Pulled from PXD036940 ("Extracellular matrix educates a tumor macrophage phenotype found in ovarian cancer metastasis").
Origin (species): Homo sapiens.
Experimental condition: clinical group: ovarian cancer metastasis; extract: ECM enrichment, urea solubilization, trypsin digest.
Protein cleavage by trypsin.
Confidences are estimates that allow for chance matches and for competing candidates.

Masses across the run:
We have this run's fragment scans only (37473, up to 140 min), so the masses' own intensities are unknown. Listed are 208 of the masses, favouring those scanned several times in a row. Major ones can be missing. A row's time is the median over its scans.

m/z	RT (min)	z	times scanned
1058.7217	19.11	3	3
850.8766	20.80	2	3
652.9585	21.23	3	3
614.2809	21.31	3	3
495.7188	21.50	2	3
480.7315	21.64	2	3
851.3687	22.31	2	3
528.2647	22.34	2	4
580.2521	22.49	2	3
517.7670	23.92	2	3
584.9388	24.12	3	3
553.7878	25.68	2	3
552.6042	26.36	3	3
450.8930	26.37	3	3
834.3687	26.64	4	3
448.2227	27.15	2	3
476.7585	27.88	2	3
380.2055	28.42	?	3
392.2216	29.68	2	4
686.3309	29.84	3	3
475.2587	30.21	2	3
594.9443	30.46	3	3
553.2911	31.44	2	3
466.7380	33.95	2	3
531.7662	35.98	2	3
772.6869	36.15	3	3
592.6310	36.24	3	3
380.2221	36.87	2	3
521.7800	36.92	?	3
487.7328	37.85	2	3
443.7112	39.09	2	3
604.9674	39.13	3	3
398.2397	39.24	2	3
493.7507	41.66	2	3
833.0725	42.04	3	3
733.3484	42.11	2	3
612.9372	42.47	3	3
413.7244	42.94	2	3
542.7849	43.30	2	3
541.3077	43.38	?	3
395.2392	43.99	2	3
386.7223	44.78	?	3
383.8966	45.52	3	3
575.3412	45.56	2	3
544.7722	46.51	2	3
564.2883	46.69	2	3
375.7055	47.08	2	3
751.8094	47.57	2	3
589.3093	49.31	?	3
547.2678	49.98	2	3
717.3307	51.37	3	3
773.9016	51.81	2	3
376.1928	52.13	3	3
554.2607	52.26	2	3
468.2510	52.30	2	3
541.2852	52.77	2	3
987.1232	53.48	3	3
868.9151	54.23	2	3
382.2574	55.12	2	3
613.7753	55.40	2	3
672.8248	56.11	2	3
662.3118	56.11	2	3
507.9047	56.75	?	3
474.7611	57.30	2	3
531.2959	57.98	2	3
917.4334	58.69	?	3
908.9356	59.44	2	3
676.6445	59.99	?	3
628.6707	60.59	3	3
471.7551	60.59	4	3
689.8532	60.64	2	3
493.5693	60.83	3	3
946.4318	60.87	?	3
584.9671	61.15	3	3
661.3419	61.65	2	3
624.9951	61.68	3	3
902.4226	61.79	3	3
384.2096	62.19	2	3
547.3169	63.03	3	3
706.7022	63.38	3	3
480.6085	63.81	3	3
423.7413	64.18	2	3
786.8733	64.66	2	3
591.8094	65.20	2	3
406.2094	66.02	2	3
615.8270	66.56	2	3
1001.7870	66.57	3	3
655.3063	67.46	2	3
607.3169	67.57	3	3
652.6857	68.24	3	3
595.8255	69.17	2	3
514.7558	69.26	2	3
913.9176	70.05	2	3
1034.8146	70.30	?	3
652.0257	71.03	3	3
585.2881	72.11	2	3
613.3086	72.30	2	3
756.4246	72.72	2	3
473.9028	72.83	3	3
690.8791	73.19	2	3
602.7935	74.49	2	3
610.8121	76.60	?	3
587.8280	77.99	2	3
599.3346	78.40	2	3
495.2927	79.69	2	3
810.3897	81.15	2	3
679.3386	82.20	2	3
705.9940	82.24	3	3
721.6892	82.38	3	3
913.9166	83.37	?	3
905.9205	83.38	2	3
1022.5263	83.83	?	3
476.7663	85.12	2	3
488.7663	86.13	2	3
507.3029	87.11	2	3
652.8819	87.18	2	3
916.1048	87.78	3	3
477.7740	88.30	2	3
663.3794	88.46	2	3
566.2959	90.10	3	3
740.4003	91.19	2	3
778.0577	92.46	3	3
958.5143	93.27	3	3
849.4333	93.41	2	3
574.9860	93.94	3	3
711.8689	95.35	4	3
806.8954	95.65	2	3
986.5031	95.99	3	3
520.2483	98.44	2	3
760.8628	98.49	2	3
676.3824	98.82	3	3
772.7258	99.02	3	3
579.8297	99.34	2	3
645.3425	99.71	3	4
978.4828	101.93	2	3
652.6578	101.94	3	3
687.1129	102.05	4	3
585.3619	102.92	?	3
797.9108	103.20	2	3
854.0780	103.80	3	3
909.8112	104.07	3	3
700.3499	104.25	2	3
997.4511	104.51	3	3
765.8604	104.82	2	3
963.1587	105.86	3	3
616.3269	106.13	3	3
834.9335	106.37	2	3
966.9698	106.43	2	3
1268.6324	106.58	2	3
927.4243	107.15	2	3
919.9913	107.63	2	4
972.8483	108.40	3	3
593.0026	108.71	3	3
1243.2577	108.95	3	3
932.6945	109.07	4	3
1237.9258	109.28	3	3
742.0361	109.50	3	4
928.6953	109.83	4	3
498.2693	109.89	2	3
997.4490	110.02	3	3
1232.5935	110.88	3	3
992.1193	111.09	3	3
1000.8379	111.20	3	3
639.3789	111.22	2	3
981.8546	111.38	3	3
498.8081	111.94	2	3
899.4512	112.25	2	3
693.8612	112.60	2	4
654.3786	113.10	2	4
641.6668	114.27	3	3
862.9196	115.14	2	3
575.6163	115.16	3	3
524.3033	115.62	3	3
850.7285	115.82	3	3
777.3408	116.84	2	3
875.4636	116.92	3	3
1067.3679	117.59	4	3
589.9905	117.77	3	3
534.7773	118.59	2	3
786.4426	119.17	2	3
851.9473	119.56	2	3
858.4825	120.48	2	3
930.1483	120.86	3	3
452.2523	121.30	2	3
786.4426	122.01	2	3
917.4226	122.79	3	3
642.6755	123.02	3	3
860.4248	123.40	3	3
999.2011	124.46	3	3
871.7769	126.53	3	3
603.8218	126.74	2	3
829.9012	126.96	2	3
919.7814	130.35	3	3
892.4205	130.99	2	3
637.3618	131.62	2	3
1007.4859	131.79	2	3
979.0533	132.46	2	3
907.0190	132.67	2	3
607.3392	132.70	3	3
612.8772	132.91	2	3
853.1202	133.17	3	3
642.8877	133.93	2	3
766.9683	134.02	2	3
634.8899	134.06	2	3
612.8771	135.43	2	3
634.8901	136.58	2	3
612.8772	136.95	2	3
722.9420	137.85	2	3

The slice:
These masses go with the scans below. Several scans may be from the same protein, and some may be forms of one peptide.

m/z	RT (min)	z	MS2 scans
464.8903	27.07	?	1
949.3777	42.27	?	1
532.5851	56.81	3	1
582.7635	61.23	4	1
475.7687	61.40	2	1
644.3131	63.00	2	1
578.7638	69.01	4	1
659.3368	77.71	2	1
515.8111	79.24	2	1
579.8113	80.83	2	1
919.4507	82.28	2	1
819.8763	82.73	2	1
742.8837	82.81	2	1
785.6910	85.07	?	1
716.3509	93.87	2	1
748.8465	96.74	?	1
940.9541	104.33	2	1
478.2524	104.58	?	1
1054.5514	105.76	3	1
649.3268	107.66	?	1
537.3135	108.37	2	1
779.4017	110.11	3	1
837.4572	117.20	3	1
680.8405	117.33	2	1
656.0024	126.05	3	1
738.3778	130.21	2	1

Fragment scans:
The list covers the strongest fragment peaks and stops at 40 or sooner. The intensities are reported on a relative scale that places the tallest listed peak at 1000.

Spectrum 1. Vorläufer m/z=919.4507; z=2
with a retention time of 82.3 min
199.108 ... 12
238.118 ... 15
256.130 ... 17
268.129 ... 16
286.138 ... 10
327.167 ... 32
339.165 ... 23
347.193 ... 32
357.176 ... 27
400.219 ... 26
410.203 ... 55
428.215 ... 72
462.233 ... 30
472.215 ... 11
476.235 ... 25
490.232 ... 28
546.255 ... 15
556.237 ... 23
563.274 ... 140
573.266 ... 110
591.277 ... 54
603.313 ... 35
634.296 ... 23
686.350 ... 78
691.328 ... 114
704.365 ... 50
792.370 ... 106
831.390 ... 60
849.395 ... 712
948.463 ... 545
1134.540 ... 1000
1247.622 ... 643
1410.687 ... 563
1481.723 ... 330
Identified fragments: y3 (347.193), y4 (476.235), y5 (563.274), y6 (634.296), y7 (691.328), y8 (792.370), y9 (849.395), y10 (948.463), y11 (1134.540), y12 (1247.622), y13 (1410.687), y14 (1481.723), b2 (199.108), b3 (286.138), b4 (357.176), b5 (428.215), b6 (591.277), b7 (704.365), y9-H2O (831.390), b3-H2O (268.129), b4-H2O (339.165), b5-H2O (410.203), b6-H2O (573.266), b7-H2O (686.350), a5 (400.219), int PSA-H2O (238.118), int PSA (256.130), int PSAA (327.167), int PSAAY (490.232), int PSAAYL (603.313)
Proposed peptide: TPSAAYLWVGTGASEAEK
P(correct): 0.99
Other contenders: none found

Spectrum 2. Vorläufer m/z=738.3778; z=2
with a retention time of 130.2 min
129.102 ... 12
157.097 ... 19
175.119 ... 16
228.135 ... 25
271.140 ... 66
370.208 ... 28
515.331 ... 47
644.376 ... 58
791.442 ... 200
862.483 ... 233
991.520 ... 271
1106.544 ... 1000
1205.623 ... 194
Identified fragments: y1 (175.119), y4 (515.331), y5 (644.376), y6 (791.442), y7 (862.483), y8 (991.520), y9 (1106.544), y10 (1205.623), b1 (157.097), b2 (271.140), b3 (370.208), a1 (129.102)
Proposed peptide: (carb)-LNVDEAFEQLVR
P(correct): 0.85
Other contenders: none found

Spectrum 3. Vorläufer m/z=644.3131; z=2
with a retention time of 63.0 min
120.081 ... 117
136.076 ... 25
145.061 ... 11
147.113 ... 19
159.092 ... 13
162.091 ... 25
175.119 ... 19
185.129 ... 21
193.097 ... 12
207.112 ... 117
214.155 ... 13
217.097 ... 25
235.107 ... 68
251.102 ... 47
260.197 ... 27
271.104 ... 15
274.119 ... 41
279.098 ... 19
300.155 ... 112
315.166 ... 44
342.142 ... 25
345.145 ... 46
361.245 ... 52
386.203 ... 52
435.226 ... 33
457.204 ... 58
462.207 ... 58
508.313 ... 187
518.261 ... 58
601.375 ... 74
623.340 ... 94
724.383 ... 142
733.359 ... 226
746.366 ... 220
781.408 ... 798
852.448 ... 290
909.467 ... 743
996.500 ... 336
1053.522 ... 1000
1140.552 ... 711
Identified fragments: y1 (147.113), y2 (260.197), y3 (361.245), y4 (508.313), y5 (623.340), y6 (724.383), y7 (781.408), y8 (852.448), y9 (909.467), y10 (996.500), y11 (1053.522), y12 (1140.552), b2 (235.107), y11-H2O 2+ (518.261), b2-H2O (217.097), b3-H2O (274.119), a2 (207.112), int SG (145.061), imm. F (120.081)
Proposed peptide: FSGSGAGTDFTLK
P(correct): 0.99
Other contenders: none found

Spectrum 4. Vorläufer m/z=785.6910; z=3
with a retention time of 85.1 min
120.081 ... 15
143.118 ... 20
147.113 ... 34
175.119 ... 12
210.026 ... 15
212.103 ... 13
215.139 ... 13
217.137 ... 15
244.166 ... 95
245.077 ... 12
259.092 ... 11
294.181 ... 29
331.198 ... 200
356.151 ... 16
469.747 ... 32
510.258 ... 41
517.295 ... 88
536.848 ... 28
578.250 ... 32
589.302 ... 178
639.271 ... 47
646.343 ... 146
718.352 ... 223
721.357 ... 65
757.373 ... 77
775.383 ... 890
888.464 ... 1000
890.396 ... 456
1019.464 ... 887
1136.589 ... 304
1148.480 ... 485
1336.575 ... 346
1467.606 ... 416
Identified fragments: y1 (147.113), y2 (244.166), y3 (331.198), y5 (517.295), y6 (646.343), y8 (888.464), y9 2+ (510.258), b5 (589.302), b6 (718.352), b7 (775.383), b8 (890.396), b10 (1148.480), b12 (1336.575), b13 (1467.606), b7-H2O (757.373), int DE (245.077), int EE (259.092), imm. F (120.081)
Proposed peptide: DRFGLEGDEESTMLEESVSPK
P(correct): 0.99
Other contenders: none found

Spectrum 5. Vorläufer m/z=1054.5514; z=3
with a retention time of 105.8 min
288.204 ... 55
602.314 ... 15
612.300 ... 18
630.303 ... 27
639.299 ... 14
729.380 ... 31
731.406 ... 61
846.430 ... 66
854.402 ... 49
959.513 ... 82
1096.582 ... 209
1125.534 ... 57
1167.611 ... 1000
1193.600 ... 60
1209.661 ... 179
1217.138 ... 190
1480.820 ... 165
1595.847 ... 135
Identified fragments: y2 (288.204), y6 (731.406), y7 (846.430), y8 (959.513), y9 (1096.582), y10 (1209.661), y13 (1480.820), y14 (1595.847), y23 2+ (1217.138), b7 (630.303), b8 (729.380), b13 (1167.611), b7-H2O (612.300), a7 (602.314)
Proposed peptide: VAN(deam)GSSLVVPQGGQGTIDTAVLHLDTNLDIR
P(correct): 0.80
Other contenders: none found

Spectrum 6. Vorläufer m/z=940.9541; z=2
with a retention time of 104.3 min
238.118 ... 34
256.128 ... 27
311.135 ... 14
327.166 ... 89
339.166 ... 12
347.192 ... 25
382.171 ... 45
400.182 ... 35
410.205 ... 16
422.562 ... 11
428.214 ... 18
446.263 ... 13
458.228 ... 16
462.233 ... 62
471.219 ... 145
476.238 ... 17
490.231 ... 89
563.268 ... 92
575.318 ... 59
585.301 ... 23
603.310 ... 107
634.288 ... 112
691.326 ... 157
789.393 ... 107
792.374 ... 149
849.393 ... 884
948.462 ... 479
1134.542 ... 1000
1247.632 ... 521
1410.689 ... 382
Against scan 1, the neutral mass is about 43.01 Da heavier. Recurring here: that scan's y5, y7, y8, y9, y10, y11, y12 and y13. Shifted by that mass: scan 1's b4 to 400.182, b5 to 471.219, b6 to 634.288.
Identified fragments: y3 (347.192), y4 (476.238), y5 (563.268), y7 (691.326), y8 (792.374), y9 (849.393), y10 (948.462), y11 (1134.542), y12 (1247.632), y13 (1410.689), b4 (400.182), b5 (471.219), b6 (634.288), y4-H2O (458.228), b3-H2O (311.135), b4-H2O (382.171), int PSA-H2O (238.118), int PSA (256.128), int PSAA (327.166), int PSAAY (490.231), int PSAAYL (603.310)
Proposed peptide: (carb)-TPSAAYLWVGTGASEAEK
P(correct): 0.80
Other contenders: none found

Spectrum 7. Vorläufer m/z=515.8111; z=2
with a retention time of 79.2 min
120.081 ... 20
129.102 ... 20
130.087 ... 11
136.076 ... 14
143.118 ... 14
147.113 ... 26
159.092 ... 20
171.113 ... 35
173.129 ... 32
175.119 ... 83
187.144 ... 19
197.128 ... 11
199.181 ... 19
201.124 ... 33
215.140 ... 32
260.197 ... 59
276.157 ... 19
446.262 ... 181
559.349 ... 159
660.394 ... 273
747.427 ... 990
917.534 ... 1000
Identified fragments: y1 (147.113), y2 (260.197), y4 (446.262), y5 (559.349), y6 (660.394), y7 (747.427), y9 (917.534), b2 (171.113), y1-H2O (129.102), y1-NH3 (130.087), a2 (143.118), int LS-CO (173.129), int TL-CO (187.144), int TL-H2O (197.128), int LS (201.124), int TL (215.140)
Proposed peptide: LGLSTLGELK
P(correct): 0.99
Other contenders: none found

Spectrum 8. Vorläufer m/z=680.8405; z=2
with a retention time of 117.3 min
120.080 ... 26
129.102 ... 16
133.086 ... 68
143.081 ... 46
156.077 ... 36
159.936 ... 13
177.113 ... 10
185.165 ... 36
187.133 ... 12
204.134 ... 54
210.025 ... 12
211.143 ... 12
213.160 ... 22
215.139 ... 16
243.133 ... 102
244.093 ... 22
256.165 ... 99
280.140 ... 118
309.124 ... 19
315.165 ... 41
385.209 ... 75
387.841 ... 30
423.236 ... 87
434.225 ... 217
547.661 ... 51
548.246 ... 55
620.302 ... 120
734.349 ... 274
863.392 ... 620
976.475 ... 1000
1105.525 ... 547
Identified fragments: y2 (204.134), y4 (434.225), y5 (620.302), y6 (734.349), y7 (863.392), y8 (976.475), y9 (1105.525), b1 (143.081), b2 (256.165), b3 (385.209), y1-H2O (129.102), y3-H2O (315.165), int IE-CO (215.139), int IE (243.133), int EN (244.093)
Proposed peptide: (carb)-VIELENWTEGK
P(correct): 0.80
Other contenders: none found

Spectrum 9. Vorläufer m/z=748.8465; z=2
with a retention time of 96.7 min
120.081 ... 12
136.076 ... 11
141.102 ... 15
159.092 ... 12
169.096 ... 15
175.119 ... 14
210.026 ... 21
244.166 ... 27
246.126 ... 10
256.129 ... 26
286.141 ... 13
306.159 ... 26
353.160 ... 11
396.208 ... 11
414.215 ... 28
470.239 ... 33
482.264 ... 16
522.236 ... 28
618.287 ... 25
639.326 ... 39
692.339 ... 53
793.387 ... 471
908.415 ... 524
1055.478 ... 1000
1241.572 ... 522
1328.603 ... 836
Identified fragments: y1 (175.119), y2 (306.159), y4 (522.236), y6 (692.339), y7 (793.387), y8 (908.415), y9 (1055.478), y10 (1241.572), y11 (1328.603), b2 (169.096), b3 (256.129), y5-NH3 (618.287), a2 (141.102), imm. F (120.081), imm. W (159.092)
Proposed peptide: APSWFDTGLSEMR
P(correct): 0.99
Other contenders: none found

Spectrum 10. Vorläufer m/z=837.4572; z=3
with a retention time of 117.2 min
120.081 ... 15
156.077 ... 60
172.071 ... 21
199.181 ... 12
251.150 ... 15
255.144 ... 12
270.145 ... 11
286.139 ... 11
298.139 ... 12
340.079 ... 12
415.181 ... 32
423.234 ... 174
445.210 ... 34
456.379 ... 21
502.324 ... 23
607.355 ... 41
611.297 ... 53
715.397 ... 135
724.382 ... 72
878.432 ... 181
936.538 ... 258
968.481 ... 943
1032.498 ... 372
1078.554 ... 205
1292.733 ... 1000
Identified fragments: y1 (156.077), y2 (255.144), y4 (423.234), y9 (968.481), b5 (611.297), b6 (724.382), b8 (936.538), b12 (1292.733), b13 2+ (715.397), a2 (199.181), int HL (251.150), int TPA (270.145), int PAE (298.139), int PAEF (445.210), imm. F (120.081)
Proposed peptide: LLSHC(cam)LLVTLAAHLPAEFTPAVH
P(correct): 0.90
Other contenders: none found

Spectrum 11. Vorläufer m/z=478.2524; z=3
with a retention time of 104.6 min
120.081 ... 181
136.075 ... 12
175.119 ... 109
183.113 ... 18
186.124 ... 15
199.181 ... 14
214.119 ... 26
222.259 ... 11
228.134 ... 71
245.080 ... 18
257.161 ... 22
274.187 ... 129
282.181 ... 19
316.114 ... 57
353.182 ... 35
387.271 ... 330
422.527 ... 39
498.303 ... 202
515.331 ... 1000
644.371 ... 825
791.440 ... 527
Compared with scan 2, this peptide measures about 43.01 Da lighter. Recurring here: that scan's y1, y4, y5 and y6. Moved by the same mass: scan 2's b2 to 228.134.
Identified fragments: y1 (175.119), y2 (274.187), y3 (387.271), y4 (515.331), y5 (644.371), y6 (791.440), b2 (228.134), y2-NH3 (257.161), y4-NH3 (498.303), int NV-CO (186.124), int NV (214.119), int DEA (316.114), imm. F (120.081)
Proposed peptide: LNVDEAFEQLVR
P(correct): 0.99
Other contenders: none found

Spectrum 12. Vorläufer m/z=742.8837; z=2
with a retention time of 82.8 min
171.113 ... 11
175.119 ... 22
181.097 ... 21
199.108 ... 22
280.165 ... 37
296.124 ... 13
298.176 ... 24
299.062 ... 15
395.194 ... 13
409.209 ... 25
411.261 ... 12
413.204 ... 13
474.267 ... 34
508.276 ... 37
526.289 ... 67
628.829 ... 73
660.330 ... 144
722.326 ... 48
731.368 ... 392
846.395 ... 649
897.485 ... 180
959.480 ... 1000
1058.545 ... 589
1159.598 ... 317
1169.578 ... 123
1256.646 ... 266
Identified fragments: y1 (175.119), y4 (474.267), y6 (660.330), y7 (731.368), y8 (846.395), y9 (959.480), y10 (1058.545), y11 (1159.598), y12 (1256.646), y12 2+ (628.829), b5 (526.289), b4-H2O (409.209), b5-H2O (508.276), a3 (298.176), int PT-CO (171.113), int PT-H2O (181.097), int PT (199.108), int PTVL (411.261), int DPTV (413.204)
Proposed peptide: LDPTVLDAGELAN(deam)R
P(correct): 0.95
Other contenders: none found

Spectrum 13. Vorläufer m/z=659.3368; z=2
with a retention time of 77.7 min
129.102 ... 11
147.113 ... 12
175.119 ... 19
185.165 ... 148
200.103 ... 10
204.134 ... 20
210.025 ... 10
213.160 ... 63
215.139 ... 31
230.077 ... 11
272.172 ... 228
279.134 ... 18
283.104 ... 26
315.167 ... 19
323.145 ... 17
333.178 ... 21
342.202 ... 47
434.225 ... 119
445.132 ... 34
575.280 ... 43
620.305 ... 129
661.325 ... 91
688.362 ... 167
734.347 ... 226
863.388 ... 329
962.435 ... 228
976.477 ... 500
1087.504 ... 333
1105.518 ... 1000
Identified fragments: y1 (147.113), y2 (204.134), y3 (333.178), y4 (434.225), y5 (620.305), y6 (734.347), y7 (863.388), y8 (976.477), y9 (1105.518), b2 (213.160), b3 (342.202), y1-H2O (129.102), y3-H2O (315.167), y9-H2O (1087.504), a2 (185.165)
Proposed peptide: VIELENWTEGK
P(correct): 0.99
Other contenders: none found

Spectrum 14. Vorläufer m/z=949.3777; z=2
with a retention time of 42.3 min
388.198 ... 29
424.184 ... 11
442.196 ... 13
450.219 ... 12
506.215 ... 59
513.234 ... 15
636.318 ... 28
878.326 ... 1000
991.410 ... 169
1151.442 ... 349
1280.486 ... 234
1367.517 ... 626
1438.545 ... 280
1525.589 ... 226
Identified fragments: y4 (506.215), y7 (878.326), y8 (991.410), y9 (1151.442), y10 (1280.486), y11 (1367.517), y12 (1438.545), y13 (1525.589), b5-H2O (442.196), b6-H2O (513.234)
Proposed peptide: ATAESASEC(cam)LPC(cam)DC(cam)NGR
P(correct): 0.99
Other contenders: none found

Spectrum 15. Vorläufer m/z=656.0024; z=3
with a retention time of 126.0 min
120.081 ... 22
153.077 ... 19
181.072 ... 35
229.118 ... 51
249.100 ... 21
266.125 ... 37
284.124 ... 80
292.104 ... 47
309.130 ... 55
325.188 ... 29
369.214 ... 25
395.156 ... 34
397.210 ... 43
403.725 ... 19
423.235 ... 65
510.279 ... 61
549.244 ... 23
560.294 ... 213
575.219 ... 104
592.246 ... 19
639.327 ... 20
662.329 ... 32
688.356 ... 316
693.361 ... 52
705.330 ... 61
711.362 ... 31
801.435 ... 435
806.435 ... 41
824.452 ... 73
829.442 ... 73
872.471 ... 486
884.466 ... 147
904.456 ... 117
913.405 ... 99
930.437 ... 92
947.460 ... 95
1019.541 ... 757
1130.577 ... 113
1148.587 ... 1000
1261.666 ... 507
Identified fragments: y3 (423.235), y4 (560.294), y5 (688.356), y6 (801.435), y7 (872.471), y8 (1019.541), y8 2+ (510.279), y9 (1148.587), y10 (1261.666), y14 2+ (829.442), b1 (181.072), b2 (309.130), b5 (592.246), b6 (705.330), b8 (947.460), y9-H2O (1130.577), y15-H2O 2+ (884.466), b2-NH3 (292.104), b5-NH3 (575.219), b8-NH3 (930.437), a1 (153.077), int DL (229.118), int QH (266.125), int PAD (284.124), int PADL (397.210), imm. F (120.081)
Proposed peptide: (carb)-HQPADLLEFALQHFTR
P(correct): 0.85
Other contenders: none found

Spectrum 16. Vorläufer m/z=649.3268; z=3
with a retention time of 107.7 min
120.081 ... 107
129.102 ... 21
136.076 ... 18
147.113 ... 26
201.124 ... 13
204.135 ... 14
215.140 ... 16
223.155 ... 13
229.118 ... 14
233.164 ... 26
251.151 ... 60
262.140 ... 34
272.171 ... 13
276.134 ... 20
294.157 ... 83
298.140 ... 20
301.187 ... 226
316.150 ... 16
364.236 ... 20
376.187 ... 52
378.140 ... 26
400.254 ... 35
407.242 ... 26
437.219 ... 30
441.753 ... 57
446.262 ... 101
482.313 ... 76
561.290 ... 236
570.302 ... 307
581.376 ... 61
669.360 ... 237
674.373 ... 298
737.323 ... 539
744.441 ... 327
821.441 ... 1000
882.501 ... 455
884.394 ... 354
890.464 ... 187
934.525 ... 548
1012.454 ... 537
Identified fragments: y1 (147.113), y2 (262.140), y4 (446.262), y5 (561.290), y6 (674.373), y7 (821.441), y8 (934.525), b4 (437.219), b5 2+ (276.134), b7 (737.323), b8 (884.394), b9 (1012.454), y1-H2O (129.102), int LD-CO (201.124), int LD (229.118), int FLD (376.187), imm. F (120.081)
Proposed peptide: IGHENGEFQIFLDALDK
P(correct): 0.99
Other contenders: none found

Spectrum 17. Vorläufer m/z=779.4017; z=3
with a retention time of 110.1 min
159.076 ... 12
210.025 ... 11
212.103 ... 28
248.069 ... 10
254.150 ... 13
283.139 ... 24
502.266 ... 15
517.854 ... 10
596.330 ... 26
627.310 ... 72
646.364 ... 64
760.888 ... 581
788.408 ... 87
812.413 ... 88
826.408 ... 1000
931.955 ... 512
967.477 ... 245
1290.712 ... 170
Identified fragments: b12 2+ (596.330), b13 (1290.712), b15 2+ (760.888), b16 2+ (826.408), b18 2+ (931.955), b19 2+ (967.477), int SA (159.076), int PN (212.103), int PNA (283.139)
Proposed peptide: KVADALTNAVAHVDDMPNALSAL
P(correct): 0.90
Other contenders: none found

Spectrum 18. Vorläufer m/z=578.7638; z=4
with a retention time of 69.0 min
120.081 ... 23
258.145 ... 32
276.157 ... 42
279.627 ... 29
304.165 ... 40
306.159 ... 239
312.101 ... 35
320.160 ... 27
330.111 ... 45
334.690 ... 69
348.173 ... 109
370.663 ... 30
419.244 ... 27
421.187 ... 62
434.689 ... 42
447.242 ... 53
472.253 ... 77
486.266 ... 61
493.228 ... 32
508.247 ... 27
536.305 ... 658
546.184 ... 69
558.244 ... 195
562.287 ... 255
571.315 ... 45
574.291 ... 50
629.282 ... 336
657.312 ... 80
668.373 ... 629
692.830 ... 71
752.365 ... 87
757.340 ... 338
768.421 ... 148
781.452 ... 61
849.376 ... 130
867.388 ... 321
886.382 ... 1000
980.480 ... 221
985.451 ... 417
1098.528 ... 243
Identified fragments: y2 (306.159), y3 (421.187), y4 (558.244), y4 2+ (279.627), y5 (629.282), y6 (757.340), y7 (886.382), y8 (985.451), y8 2+ (493.228), y9 (1098.528), y11 2+ (657.312), y12 2+ (692.830), y6-NH3 2+ (370.663), y7-H2O 2+ (434.689), y13-H2O 2+ (752.365), b3-H2O (330.111), b5-H2O (546.184)
Proposed peptide: ESMDTINHASQLVEQAHDMR
P(correct): 0.99
Other contenders: none found

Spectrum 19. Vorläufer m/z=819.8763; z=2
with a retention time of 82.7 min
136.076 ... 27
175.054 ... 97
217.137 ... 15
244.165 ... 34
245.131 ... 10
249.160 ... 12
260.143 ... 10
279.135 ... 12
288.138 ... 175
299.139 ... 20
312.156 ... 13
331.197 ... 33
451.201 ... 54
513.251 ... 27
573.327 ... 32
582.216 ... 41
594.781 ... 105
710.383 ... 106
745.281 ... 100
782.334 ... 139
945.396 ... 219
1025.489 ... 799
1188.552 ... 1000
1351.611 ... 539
Identified fragments: y2 (244.165), y3 (331.197), y5 (573.327), y6 (710.383), y9 (1025.489), y9 2+ (513.251), y10 (1188.552), y10 2+ (594.781), y11 (1351.611), b1 (175.054), b2 (288.138), b3 (451.201), a2 (260.143), imm. Y (136.076)
Proposed peptide: (carb)-MLYYGEEHELSPK
P(correct): 0.85
Other contenders: none found

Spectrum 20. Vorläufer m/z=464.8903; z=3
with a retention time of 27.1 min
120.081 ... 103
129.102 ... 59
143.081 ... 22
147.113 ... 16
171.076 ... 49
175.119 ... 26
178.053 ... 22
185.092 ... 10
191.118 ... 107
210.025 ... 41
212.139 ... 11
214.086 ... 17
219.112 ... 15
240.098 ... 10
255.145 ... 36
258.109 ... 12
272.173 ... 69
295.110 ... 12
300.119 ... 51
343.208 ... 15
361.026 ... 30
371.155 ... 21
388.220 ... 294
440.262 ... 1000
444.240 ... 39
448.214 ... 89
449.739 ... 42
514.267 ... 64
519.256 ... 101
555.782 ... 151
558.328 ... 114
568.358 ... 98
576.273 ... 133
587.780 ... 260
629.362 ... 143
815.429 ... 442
Identified fragments: y1 (175.119), y2 (272.173), y3 (343.208), y4 (440.262), y5 (568.358), y8 2+ (449.739), y9 2+ (514.267), y10 2+ (587.780), b2 (219.112), y2-NH3 (255.145), y10-CH4SO 2+ (555.782), a2 (191.118), int FM(ox) (295.110), imm. F (120.081)
Proposed peptide: AFM(ox)EDNTKPAPR
P(correct): 0.99
Other contenders: none found

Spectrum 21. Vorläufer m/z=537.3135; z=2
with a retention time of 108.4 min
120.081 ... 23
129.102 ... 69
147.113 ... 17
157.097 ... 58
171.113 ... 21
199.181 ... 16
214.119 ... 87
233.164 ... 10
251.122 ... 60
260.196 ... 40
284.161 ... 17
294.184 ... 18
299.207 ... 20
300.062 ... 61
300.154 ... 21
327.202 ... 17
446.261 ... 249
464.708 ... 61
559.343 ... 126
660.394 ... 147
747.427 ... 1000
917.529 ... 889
Against scan 7, the neutral mass is about 43.00 Da heavier. The peaks in common include scan 7's y1, y2, y4, y5, y6, y7 and y9. Shifted by that mass: scan 7's b2 to 214.119.
Identified fragments: y1 (147.113), y2 (260.196), y4 (446.261), y5 (559.343), y6 (660.394), y7 (747.427), y9 (917.529), b1 (157.097), b2 (214.119), b3 (327.202), a1 (129.102), a3 (299.207), int GL (171.113), int LGE (300.154)
Proposed peptide: (carb)-LGLSTLGELK
P(correct): 0.85
Other contenders: none found

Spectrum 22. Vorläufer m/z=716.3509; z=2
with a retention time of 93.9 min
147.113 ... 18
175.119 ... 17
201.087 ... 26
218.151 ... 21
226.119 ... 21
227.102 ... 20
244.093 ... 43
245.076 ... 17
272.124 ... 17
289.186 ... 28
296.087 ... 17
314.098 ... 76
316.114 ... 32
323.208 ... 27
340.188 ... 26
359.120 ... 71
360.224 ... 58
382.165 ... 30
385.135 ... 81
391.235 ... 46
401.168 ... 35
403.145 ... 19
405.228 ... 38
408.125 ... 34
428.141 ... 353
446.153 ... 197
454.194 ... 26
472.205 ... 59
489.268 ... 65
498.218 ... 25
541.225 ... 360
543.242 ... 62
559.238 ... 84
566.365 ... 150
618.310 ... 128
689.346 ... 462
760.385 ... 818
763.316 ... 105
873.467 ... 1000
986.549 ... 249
Identified fragments: y1 (147.113), y2 (218.151), y3 (289.186), y4 (360.224), y5 (489.268), y6 (618.310), y7 (689.346), y8 (760.385), y9 (873.467), y10 (986.549), b2 (244.093), b3 (359.120), b4 (446.153), b5 (559.238), b4-H2O (428.141), b5-H2O (541.225), int AE (201.087), int ED (245.076), int AAE (272.124), int AAEE (401.168)
Proposed peptide: (carb)-AEDSLLAAEEAAAK
P(correct): 0.90
Other contenders: none found

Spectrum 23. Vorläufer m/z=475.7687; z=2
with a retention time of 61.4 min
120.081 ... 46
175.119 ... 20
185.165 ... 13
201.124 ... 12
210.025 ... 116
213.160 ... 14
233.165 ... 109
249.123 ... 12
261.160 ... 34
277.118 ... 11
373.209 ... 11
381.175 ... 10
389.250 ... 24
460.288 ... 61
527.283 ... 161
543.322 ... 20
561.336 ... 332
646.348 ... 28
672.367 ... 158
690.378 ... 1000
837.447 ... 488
Identified fragments: y1 (175.119), y3 (389.250), y4 (460.288), y5 (561.336), y6 (690.378), y7 (837.447), b2 (261.160), y5-H2O (543.322), y6-H2O (672.367), a2 (233.165), int FE-CO (249.123), int FE (277.118), imm. F (120.081)
Proposed peptide: LFETATLR
P(correct): 0.99
Other contenders: none found

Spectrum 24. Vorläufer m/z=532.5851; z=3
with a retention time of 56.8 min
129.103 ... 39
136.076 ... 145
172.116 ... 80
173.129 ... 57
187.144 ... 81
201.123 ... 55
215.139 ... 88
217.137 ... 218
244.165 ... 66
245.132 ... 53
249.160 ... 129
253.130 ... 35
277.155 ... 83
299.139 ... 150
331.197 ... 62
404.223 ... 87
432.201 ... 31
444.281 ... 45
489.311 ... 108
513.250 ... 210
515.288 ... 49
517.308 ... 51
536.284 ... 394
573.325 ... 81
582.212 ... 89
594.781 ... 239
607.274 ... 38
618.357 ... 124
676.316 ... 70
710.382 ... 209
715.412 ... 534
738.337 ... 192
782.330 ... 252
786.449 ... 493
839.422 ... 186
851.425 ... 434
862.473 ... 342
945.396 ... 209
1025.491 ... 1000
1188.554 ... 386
Compared with scan 19, the neutral mass is about 43.00 Da lighter. Shared peaks include that scan's y2, y3, y5, y6, y9, y9 2+, y10 and y10 2+. Shifted by that mass: scan 19's b2 to 245.132.
Identified fragments: y2 (244.165), y3 (331.197), y4 (444.281), y5 (573.325), y6 (710.382), y7 (839.422), y9 (1025.491), y9 2+ (513.250), y10 (1188.554), y10 2+ (594.781), y11 2+ (676.316), b2 (245.132), y1-H2O (129.103), a2 (217.137), int LS-CO (173.129), int LS (201.123), int LY-CO (249.160), int LY (277.155), imm. Y (136.076)
Proposed peptide: MLYYGEEHELSPK
P(correct): 0.99
Other contenders: none found

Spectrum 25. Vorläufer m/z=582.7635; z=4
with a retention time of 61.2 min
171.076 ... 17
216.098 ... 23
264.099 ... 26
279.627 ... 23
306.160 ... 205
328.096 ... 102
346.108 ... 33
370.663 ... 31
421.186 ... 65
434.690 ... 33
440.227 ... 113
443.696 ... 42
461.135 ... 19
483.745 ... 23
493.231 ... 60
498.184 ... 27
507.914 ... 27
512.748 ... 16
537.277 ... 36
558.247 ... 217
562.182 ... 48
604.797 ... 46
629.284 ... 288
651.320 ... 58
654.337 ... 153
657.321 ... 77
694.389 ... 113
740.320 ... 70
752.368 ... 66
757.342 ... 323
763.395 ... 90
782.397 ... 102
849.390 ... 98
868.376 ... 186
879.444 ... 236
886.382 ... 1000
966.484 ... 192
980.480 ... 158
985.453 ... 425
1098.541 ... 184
Compared with scan 18, the neutral mass is about 16.00 Da heavier. Shared peaks include scan 18's y4 2+, y5, y6, y7, y8, y8 2+, y9 and y11 2+.
Identified fragments: y2 (306.160), y3 (421.186), y4 (558.247), y4 2+ (279.627), y5 (629.284), y6 (757.342), y7 (886.382), y7 2+ (443.696), y8 (985.453), y8 2+ (493.231), y9 (1098.541), y11 2+ (657.321), y13 3+ (507.914), y6-NH3 (740.320), y6-NH3 2+ (370.663), y7-H2O (868.376), y7-H2O 2+ (434.690), y10-H2O 2+ (604.797), y13-H2O 2+ (752.368), b3-H2O (346.108), b4-H2O (461.135), b5-H2O (562.182), int SQ (216.098)
Proposed peptide: ESM(ox)DTINHASQLVEQAHDMR
P(correct): 0.99
Other contenders: none found

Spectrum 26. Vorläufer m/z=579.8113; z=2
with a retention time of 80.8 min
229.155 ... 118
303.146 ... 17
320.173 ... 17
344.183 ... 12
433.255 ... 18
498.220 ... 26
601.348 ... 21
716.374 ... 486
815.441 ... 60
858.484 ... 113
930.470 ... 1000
Identified fragments: y2 (229.155), y3 (344.183), b2 (320.173), b3 (433.255), b5 (601.348), b6 (716.374), b7 (815.441), b8 (930.470), b2-NH3 (303.146), int PADVD (498.220)
Proposed peptide: YRIPADVDPL
P(correct): 0.99
Other contenders: none found

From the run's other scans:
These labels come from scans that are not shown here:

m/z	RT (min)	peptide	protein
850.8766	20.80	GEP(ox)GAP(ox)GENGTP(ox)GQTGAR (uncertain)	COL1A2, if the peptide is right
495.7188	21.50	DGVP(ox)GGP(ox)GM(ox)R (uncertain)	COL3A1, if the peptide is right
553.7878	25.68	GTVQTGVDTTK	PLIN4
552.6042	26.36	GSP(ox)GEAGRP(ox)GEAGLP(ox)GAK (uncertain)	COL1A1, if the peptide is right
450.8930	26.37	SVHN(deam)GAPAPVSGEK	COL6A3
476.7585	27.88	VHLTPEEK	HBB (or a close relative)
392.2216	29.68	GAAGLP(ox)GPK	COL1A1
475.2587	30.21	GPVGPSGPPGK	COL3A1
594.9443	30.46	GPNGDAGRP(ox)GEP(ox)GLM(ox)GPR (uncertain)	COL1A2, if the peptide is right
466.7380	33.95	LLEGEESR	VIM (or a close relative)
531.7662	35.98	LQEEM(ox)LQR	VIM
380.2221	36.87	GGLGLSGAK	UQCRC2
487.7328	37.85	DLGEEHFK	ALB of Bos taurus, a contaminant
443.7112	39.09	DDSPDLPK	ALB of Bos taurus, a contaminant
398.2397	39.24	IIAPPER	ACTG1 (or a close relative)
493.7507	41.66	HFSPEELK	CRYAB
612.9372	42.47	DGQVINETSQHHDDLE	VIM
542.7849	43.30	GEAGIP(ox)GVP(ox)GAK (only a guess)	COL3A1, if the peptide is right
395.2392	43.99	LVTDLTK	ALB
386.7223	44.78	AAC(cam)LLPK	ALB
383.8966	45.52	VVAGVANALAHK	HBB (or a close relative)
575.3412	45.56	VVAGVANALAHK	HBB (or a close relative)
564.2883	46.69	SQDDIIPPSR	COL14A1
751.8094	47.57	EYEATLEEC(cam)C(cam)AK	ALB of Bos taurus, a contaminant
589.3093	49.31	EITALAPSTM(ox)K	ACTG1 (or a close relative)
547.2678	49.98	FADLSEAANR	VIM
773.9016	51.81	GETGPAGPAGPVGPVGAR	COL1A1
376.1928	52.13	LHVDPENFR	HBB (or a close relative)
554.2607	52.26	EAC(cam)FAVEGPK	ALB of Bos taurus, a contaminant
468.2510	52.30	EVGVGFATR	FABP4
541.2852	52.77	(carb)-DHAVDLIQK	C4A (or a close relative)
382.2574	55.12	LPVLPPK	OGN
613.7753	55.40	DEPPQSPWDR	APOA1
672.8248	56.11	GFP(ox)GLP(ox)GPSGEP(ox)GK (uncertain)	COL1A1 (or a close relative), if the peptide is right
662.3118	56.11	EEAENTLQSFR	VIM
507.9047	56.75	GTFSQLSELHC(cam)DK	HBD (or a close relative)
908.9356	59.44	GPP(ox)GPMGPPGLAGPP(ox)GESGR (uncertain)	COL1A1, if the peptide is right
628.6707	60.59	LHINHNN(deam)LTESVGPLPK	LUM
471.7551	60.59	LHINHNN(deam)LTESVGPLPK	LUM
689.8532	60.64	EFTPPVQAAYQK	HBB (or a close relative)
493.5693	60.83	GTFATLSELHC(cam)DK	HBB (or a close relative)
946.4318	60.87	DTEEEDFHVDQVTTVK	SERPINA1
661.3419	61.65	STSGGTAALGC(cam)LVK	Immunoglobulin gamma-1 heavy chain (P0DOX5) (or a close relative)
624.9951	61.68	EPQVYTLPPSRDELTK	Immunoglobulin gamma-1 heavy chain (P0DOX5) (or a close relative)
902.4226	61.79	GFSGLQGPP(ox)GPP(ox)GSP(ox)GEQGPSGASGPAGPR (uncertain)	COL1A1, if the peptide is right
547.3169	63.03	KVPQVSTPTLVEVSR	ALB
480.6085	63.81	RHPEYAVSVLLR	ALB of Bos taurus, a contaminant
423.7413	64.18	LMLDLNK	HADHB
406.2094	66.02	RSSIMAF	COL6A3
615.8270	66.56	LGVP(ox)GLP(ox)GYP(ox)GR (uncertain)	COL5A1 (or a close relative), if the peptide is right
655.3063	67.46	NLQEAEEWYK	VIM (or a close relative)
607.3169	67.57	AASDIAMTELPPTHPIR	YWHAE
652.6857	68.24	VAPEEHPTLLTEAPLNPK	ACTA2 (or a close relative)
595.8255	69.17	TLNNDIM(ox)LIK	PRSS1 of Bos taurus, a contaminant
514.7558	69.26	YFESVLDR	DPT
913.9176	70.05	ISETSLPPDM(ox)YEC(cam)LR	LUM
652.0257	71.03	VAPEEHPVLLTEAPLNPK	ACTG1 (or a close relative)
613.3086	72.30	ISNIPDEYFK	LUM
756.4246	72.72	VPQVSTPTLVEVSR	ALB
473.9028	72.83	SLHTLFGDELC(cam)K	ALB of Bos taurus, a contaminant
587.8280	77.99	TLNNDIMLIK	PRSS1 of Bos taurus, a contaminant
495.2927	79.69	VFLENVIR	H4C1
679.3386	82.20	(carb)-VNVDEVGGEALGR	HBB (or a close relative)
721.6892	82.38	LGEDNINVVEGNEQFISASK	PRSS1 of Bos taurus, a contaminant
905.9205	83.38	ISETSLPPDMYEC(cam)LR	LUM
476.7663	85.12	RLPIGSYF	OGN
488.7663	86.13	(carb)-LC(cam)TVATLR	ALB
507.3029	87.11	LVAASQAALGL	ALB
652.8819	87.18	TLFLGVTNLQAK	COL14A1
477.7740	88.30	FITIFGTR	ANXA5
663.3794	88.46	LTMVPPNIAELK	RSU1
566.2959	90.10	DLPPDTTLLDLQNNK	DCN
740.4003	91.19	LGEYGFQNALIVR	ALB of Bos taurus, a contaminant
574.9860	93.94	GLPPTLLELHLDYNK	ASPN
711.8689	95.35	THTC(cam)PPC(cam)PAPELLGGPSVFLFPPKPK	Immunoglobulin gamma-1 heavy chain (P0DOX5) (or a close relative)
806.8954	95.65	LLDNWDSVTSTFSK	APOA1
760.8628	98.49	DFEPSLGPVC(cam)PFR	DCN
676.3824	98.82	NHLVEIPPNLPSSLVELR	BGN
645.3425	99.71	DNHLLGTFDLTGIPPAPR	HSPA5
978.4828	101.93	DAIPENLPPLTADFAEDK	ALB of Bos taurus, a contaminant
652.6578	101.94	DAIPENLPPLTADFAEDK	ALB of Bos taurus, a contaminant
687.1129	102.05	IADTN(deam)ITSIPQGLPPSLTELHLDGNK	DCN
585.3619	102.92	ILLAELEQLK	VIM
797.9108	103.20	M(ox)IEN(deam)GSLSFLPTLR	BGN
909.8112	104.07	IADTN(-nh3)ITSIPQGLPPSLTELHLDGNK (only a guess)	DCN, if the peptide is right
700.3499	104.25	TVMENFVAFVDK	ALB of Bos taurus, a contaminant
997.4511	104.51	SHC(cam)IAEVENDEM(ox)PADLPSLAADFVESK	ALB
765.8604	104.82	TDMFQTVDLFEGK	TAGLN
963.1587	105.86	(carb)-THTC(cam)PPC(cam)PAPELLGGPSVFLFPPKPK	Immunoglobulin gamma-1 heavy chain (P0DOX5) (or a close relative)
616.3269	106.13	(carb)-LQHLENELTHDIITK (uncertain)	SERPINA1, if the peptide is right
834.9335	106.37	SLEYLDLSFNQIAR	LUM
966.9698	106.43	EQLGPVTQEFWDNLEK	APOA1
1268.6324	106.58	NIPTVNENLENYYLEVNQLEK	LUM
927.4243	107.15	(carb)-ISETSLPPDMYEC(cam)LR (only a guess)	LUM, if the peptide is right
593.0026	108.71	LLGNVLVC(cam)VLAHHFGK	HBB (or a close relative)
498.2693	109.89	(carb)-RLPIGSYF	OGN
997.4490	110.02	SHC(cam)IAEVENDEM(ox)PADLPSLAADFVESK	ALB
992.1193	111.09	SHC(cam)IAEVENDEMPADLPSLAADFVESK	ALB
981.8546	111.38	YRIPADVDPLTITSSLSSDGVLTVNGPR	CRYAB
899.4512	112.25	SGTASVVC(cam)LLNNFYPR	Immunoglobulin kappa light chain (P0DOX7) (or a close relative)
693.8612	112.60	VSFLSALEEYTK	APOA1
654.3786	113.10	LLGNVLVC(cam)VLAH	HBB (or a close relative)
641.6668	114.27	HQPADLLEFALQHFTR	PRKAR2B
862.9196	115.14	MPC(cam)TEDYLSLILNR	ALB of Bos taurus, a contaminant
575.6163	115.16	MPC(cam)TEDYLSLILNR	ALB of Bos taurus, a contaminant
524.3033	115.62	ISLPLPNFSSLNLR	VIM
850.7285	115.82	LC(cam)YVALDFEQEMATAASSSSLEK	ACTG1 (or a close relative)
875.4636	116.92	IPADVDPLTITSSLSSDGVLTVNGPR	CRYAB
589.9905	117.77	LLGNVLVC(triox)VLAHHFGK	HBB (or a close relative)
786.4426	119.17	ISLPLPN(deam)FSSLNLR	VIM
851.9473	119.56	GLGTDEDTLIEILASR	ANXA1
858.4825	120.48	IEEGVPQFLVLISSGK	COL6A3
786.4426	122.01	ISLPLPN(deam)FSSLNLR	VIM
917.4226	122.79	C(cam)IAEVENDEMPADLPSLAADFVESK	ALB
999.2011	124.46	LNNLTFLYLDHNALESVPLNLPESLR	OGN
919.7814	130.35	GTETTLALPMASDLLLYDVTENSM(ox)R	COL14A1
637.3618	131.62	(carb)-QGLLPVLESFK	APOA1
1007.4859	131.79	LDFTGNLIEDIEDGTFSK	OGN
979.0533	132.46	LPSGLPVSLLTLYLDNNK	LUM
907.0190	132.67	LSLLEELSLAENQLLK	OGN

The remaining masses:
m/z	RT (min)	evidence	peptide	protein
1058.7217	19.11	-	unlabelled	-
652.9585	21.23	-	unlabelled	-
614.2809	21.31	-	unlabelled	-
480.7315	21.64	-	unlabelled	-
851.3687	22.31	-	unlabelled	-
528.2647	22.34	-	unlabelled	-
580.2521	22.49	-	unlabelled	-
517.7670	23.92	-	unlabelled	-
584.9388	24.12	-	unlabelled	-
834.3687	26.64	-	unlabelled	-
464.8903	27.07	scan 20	AFM(ox)EDNTKPAPR	OLFML1
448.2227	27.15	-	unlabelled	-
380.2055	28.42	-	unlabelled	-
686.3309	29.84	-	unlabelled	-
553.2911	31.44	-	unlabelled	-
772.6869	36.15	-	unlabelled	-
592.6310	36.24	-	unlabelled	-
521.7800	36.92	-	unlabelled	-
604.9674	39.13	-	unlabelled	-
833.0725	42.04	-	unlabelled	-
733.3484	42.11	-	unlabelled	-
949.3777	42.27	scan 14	ATAESASEC(cam)LPC(cam)DC(cam)NGR	LAMC1
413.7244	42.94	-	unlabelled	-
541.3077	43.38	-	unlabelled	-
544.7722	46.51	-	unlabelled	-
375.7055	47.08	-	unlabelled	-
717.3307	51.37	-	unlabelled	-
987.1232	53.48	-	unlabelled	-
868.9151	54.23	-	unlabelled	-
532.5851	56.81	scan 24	MLYYGEEHELSPK	LAMA4
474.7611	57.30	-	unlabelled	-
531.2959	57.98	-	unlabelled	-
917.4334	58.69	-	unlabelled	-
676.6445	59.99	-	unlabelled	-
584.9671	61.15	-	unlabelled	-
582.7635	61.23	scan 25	ESM(ox)DTINHASQLVEQAHDMR	LAMA4
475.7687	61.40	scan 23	LFETATLR	HSP90B1
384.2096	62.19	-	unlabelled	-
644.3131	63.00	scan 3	FSGSGAGTDFTLK	IGKV2D-24 (or a close relative)
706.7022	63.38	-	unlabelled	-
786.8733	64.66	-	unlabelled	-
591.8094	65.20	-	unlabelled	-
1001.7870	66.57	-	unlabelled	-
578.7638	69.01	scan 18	ESMDTINHASQLVEQAHDMR	LAMA4
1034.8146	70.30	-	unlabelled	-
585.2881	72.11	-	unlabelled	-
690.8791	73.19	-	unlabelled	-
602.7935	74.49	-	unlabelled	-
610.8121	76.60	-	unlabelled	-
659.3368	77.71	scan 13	VIELENWTEGK	ECHDC1
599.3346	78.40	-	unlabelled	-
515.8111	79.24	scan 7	LGLSTLGELK	TPD52L2
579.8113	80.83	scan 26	YRIPADVDPL	CRYAB
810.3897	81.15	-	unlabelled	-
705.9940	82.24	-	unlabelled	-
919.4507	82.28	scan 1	TPSAAYLWVGTGASEAEK	GSN
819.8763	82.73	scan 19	(carb)-MLYYGEEHELSPK	LAMA4
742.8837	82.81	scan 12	LDPTVLDAGELAN(deam)R	CSPG4
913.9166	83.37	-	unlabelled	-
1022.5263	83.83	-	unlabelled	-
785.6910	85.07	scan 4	DRFGLEGDEESTMLEESVSPK	TLN2
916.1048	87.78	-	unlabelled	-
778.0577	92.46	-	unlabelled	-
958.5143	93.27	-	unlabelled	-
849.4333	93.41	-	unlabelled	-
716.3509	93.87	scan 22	(carb)-AEDSLLAAEEAAAK	TPM1
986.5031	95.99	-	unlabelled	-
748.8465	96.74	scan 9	APSWFDTGLSEMR	CRYAB
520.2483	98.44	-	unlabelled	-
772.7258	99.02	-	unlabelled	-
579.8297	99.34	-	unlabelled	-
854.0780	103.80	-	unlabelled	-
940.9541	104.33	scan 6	(carb)-TPSAAYLWVGTGASEAEK (uncertain)	GSN, if the peptide is right
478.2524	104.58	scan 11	LNVDEAFEQLVR	RRAS
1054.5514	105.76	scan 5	VAN(deam)GSSLVVPQGGQGTIDTAVLHLDTNLDIR (uncertain)	CSPG4, if the peptide is right
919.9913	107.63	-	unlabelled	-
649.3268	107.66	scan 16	IGHENGEFQIFLDALDK	CA3
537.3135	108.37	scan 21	(carb)-LGLSTLGELK	TPD52L2
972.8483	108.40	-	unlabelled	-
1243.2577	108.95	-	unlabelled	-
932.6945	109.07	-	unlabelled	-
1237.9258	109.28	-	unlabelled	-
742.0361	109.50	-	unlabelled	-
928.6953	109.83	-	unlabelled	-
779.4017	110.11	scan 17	KVADALTNAVAHVDDMPNALSAL	HBA1 (or a close relative)
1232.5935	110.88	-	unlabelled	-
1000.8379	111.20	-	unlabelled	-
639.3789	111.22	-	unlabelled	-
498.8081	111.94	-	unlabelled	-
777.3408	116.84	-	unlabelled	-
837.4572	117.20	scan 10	LLSHC(cam)LLVTLAAHLPAEFTPAVH	HBA1 (or a close relative)
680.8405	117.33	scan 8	(carb)-VIELENWTEGK (uncertain)	ECHDC1, if the peptide is right
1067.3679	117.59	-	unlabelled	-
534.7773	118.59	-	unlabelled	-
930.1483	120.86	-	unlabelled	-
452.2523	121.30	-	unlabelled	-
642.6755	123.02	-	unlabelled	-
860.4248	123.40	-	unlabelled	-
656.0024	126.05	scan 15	(carb)-HQPADLLEFALQHFTR	PRKAR2B
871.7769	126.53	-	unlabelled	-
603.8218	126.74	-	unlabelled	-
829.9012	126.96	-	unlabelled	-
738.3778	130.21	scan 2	(carb)-LNVDEAFEQLVR	RRAS
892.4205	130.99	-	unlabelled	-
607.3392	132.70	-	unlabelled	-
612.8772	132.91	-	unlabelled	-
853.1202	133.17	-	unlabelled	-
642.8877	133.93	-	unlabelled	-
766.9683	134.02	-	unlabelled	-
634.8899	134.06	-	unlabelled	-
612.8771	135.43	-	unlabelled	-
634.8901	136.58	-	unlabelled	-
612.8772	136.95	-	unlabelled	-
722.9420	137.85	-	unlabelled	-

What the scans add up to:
- Scans 9 and 26: 2 peptides of Alpha-crystallin B chain (CRYAB, P02511). These scans cover residues 57-69 and 122-131 of its 175 residues.
- Scans 10 and 17: 2 peptides of Hemoglobin subunit alpha (HBA1, P69905). These scans cover residues 62-84 and 101-123 of its 142 residues.
- Scans 18, 19, 24 and 25: 2 peptides of Laminin subunit alpha-4 (LAMA4, Q16363). These scans cover residues 373-392 and 402-414 of its 1823 residues.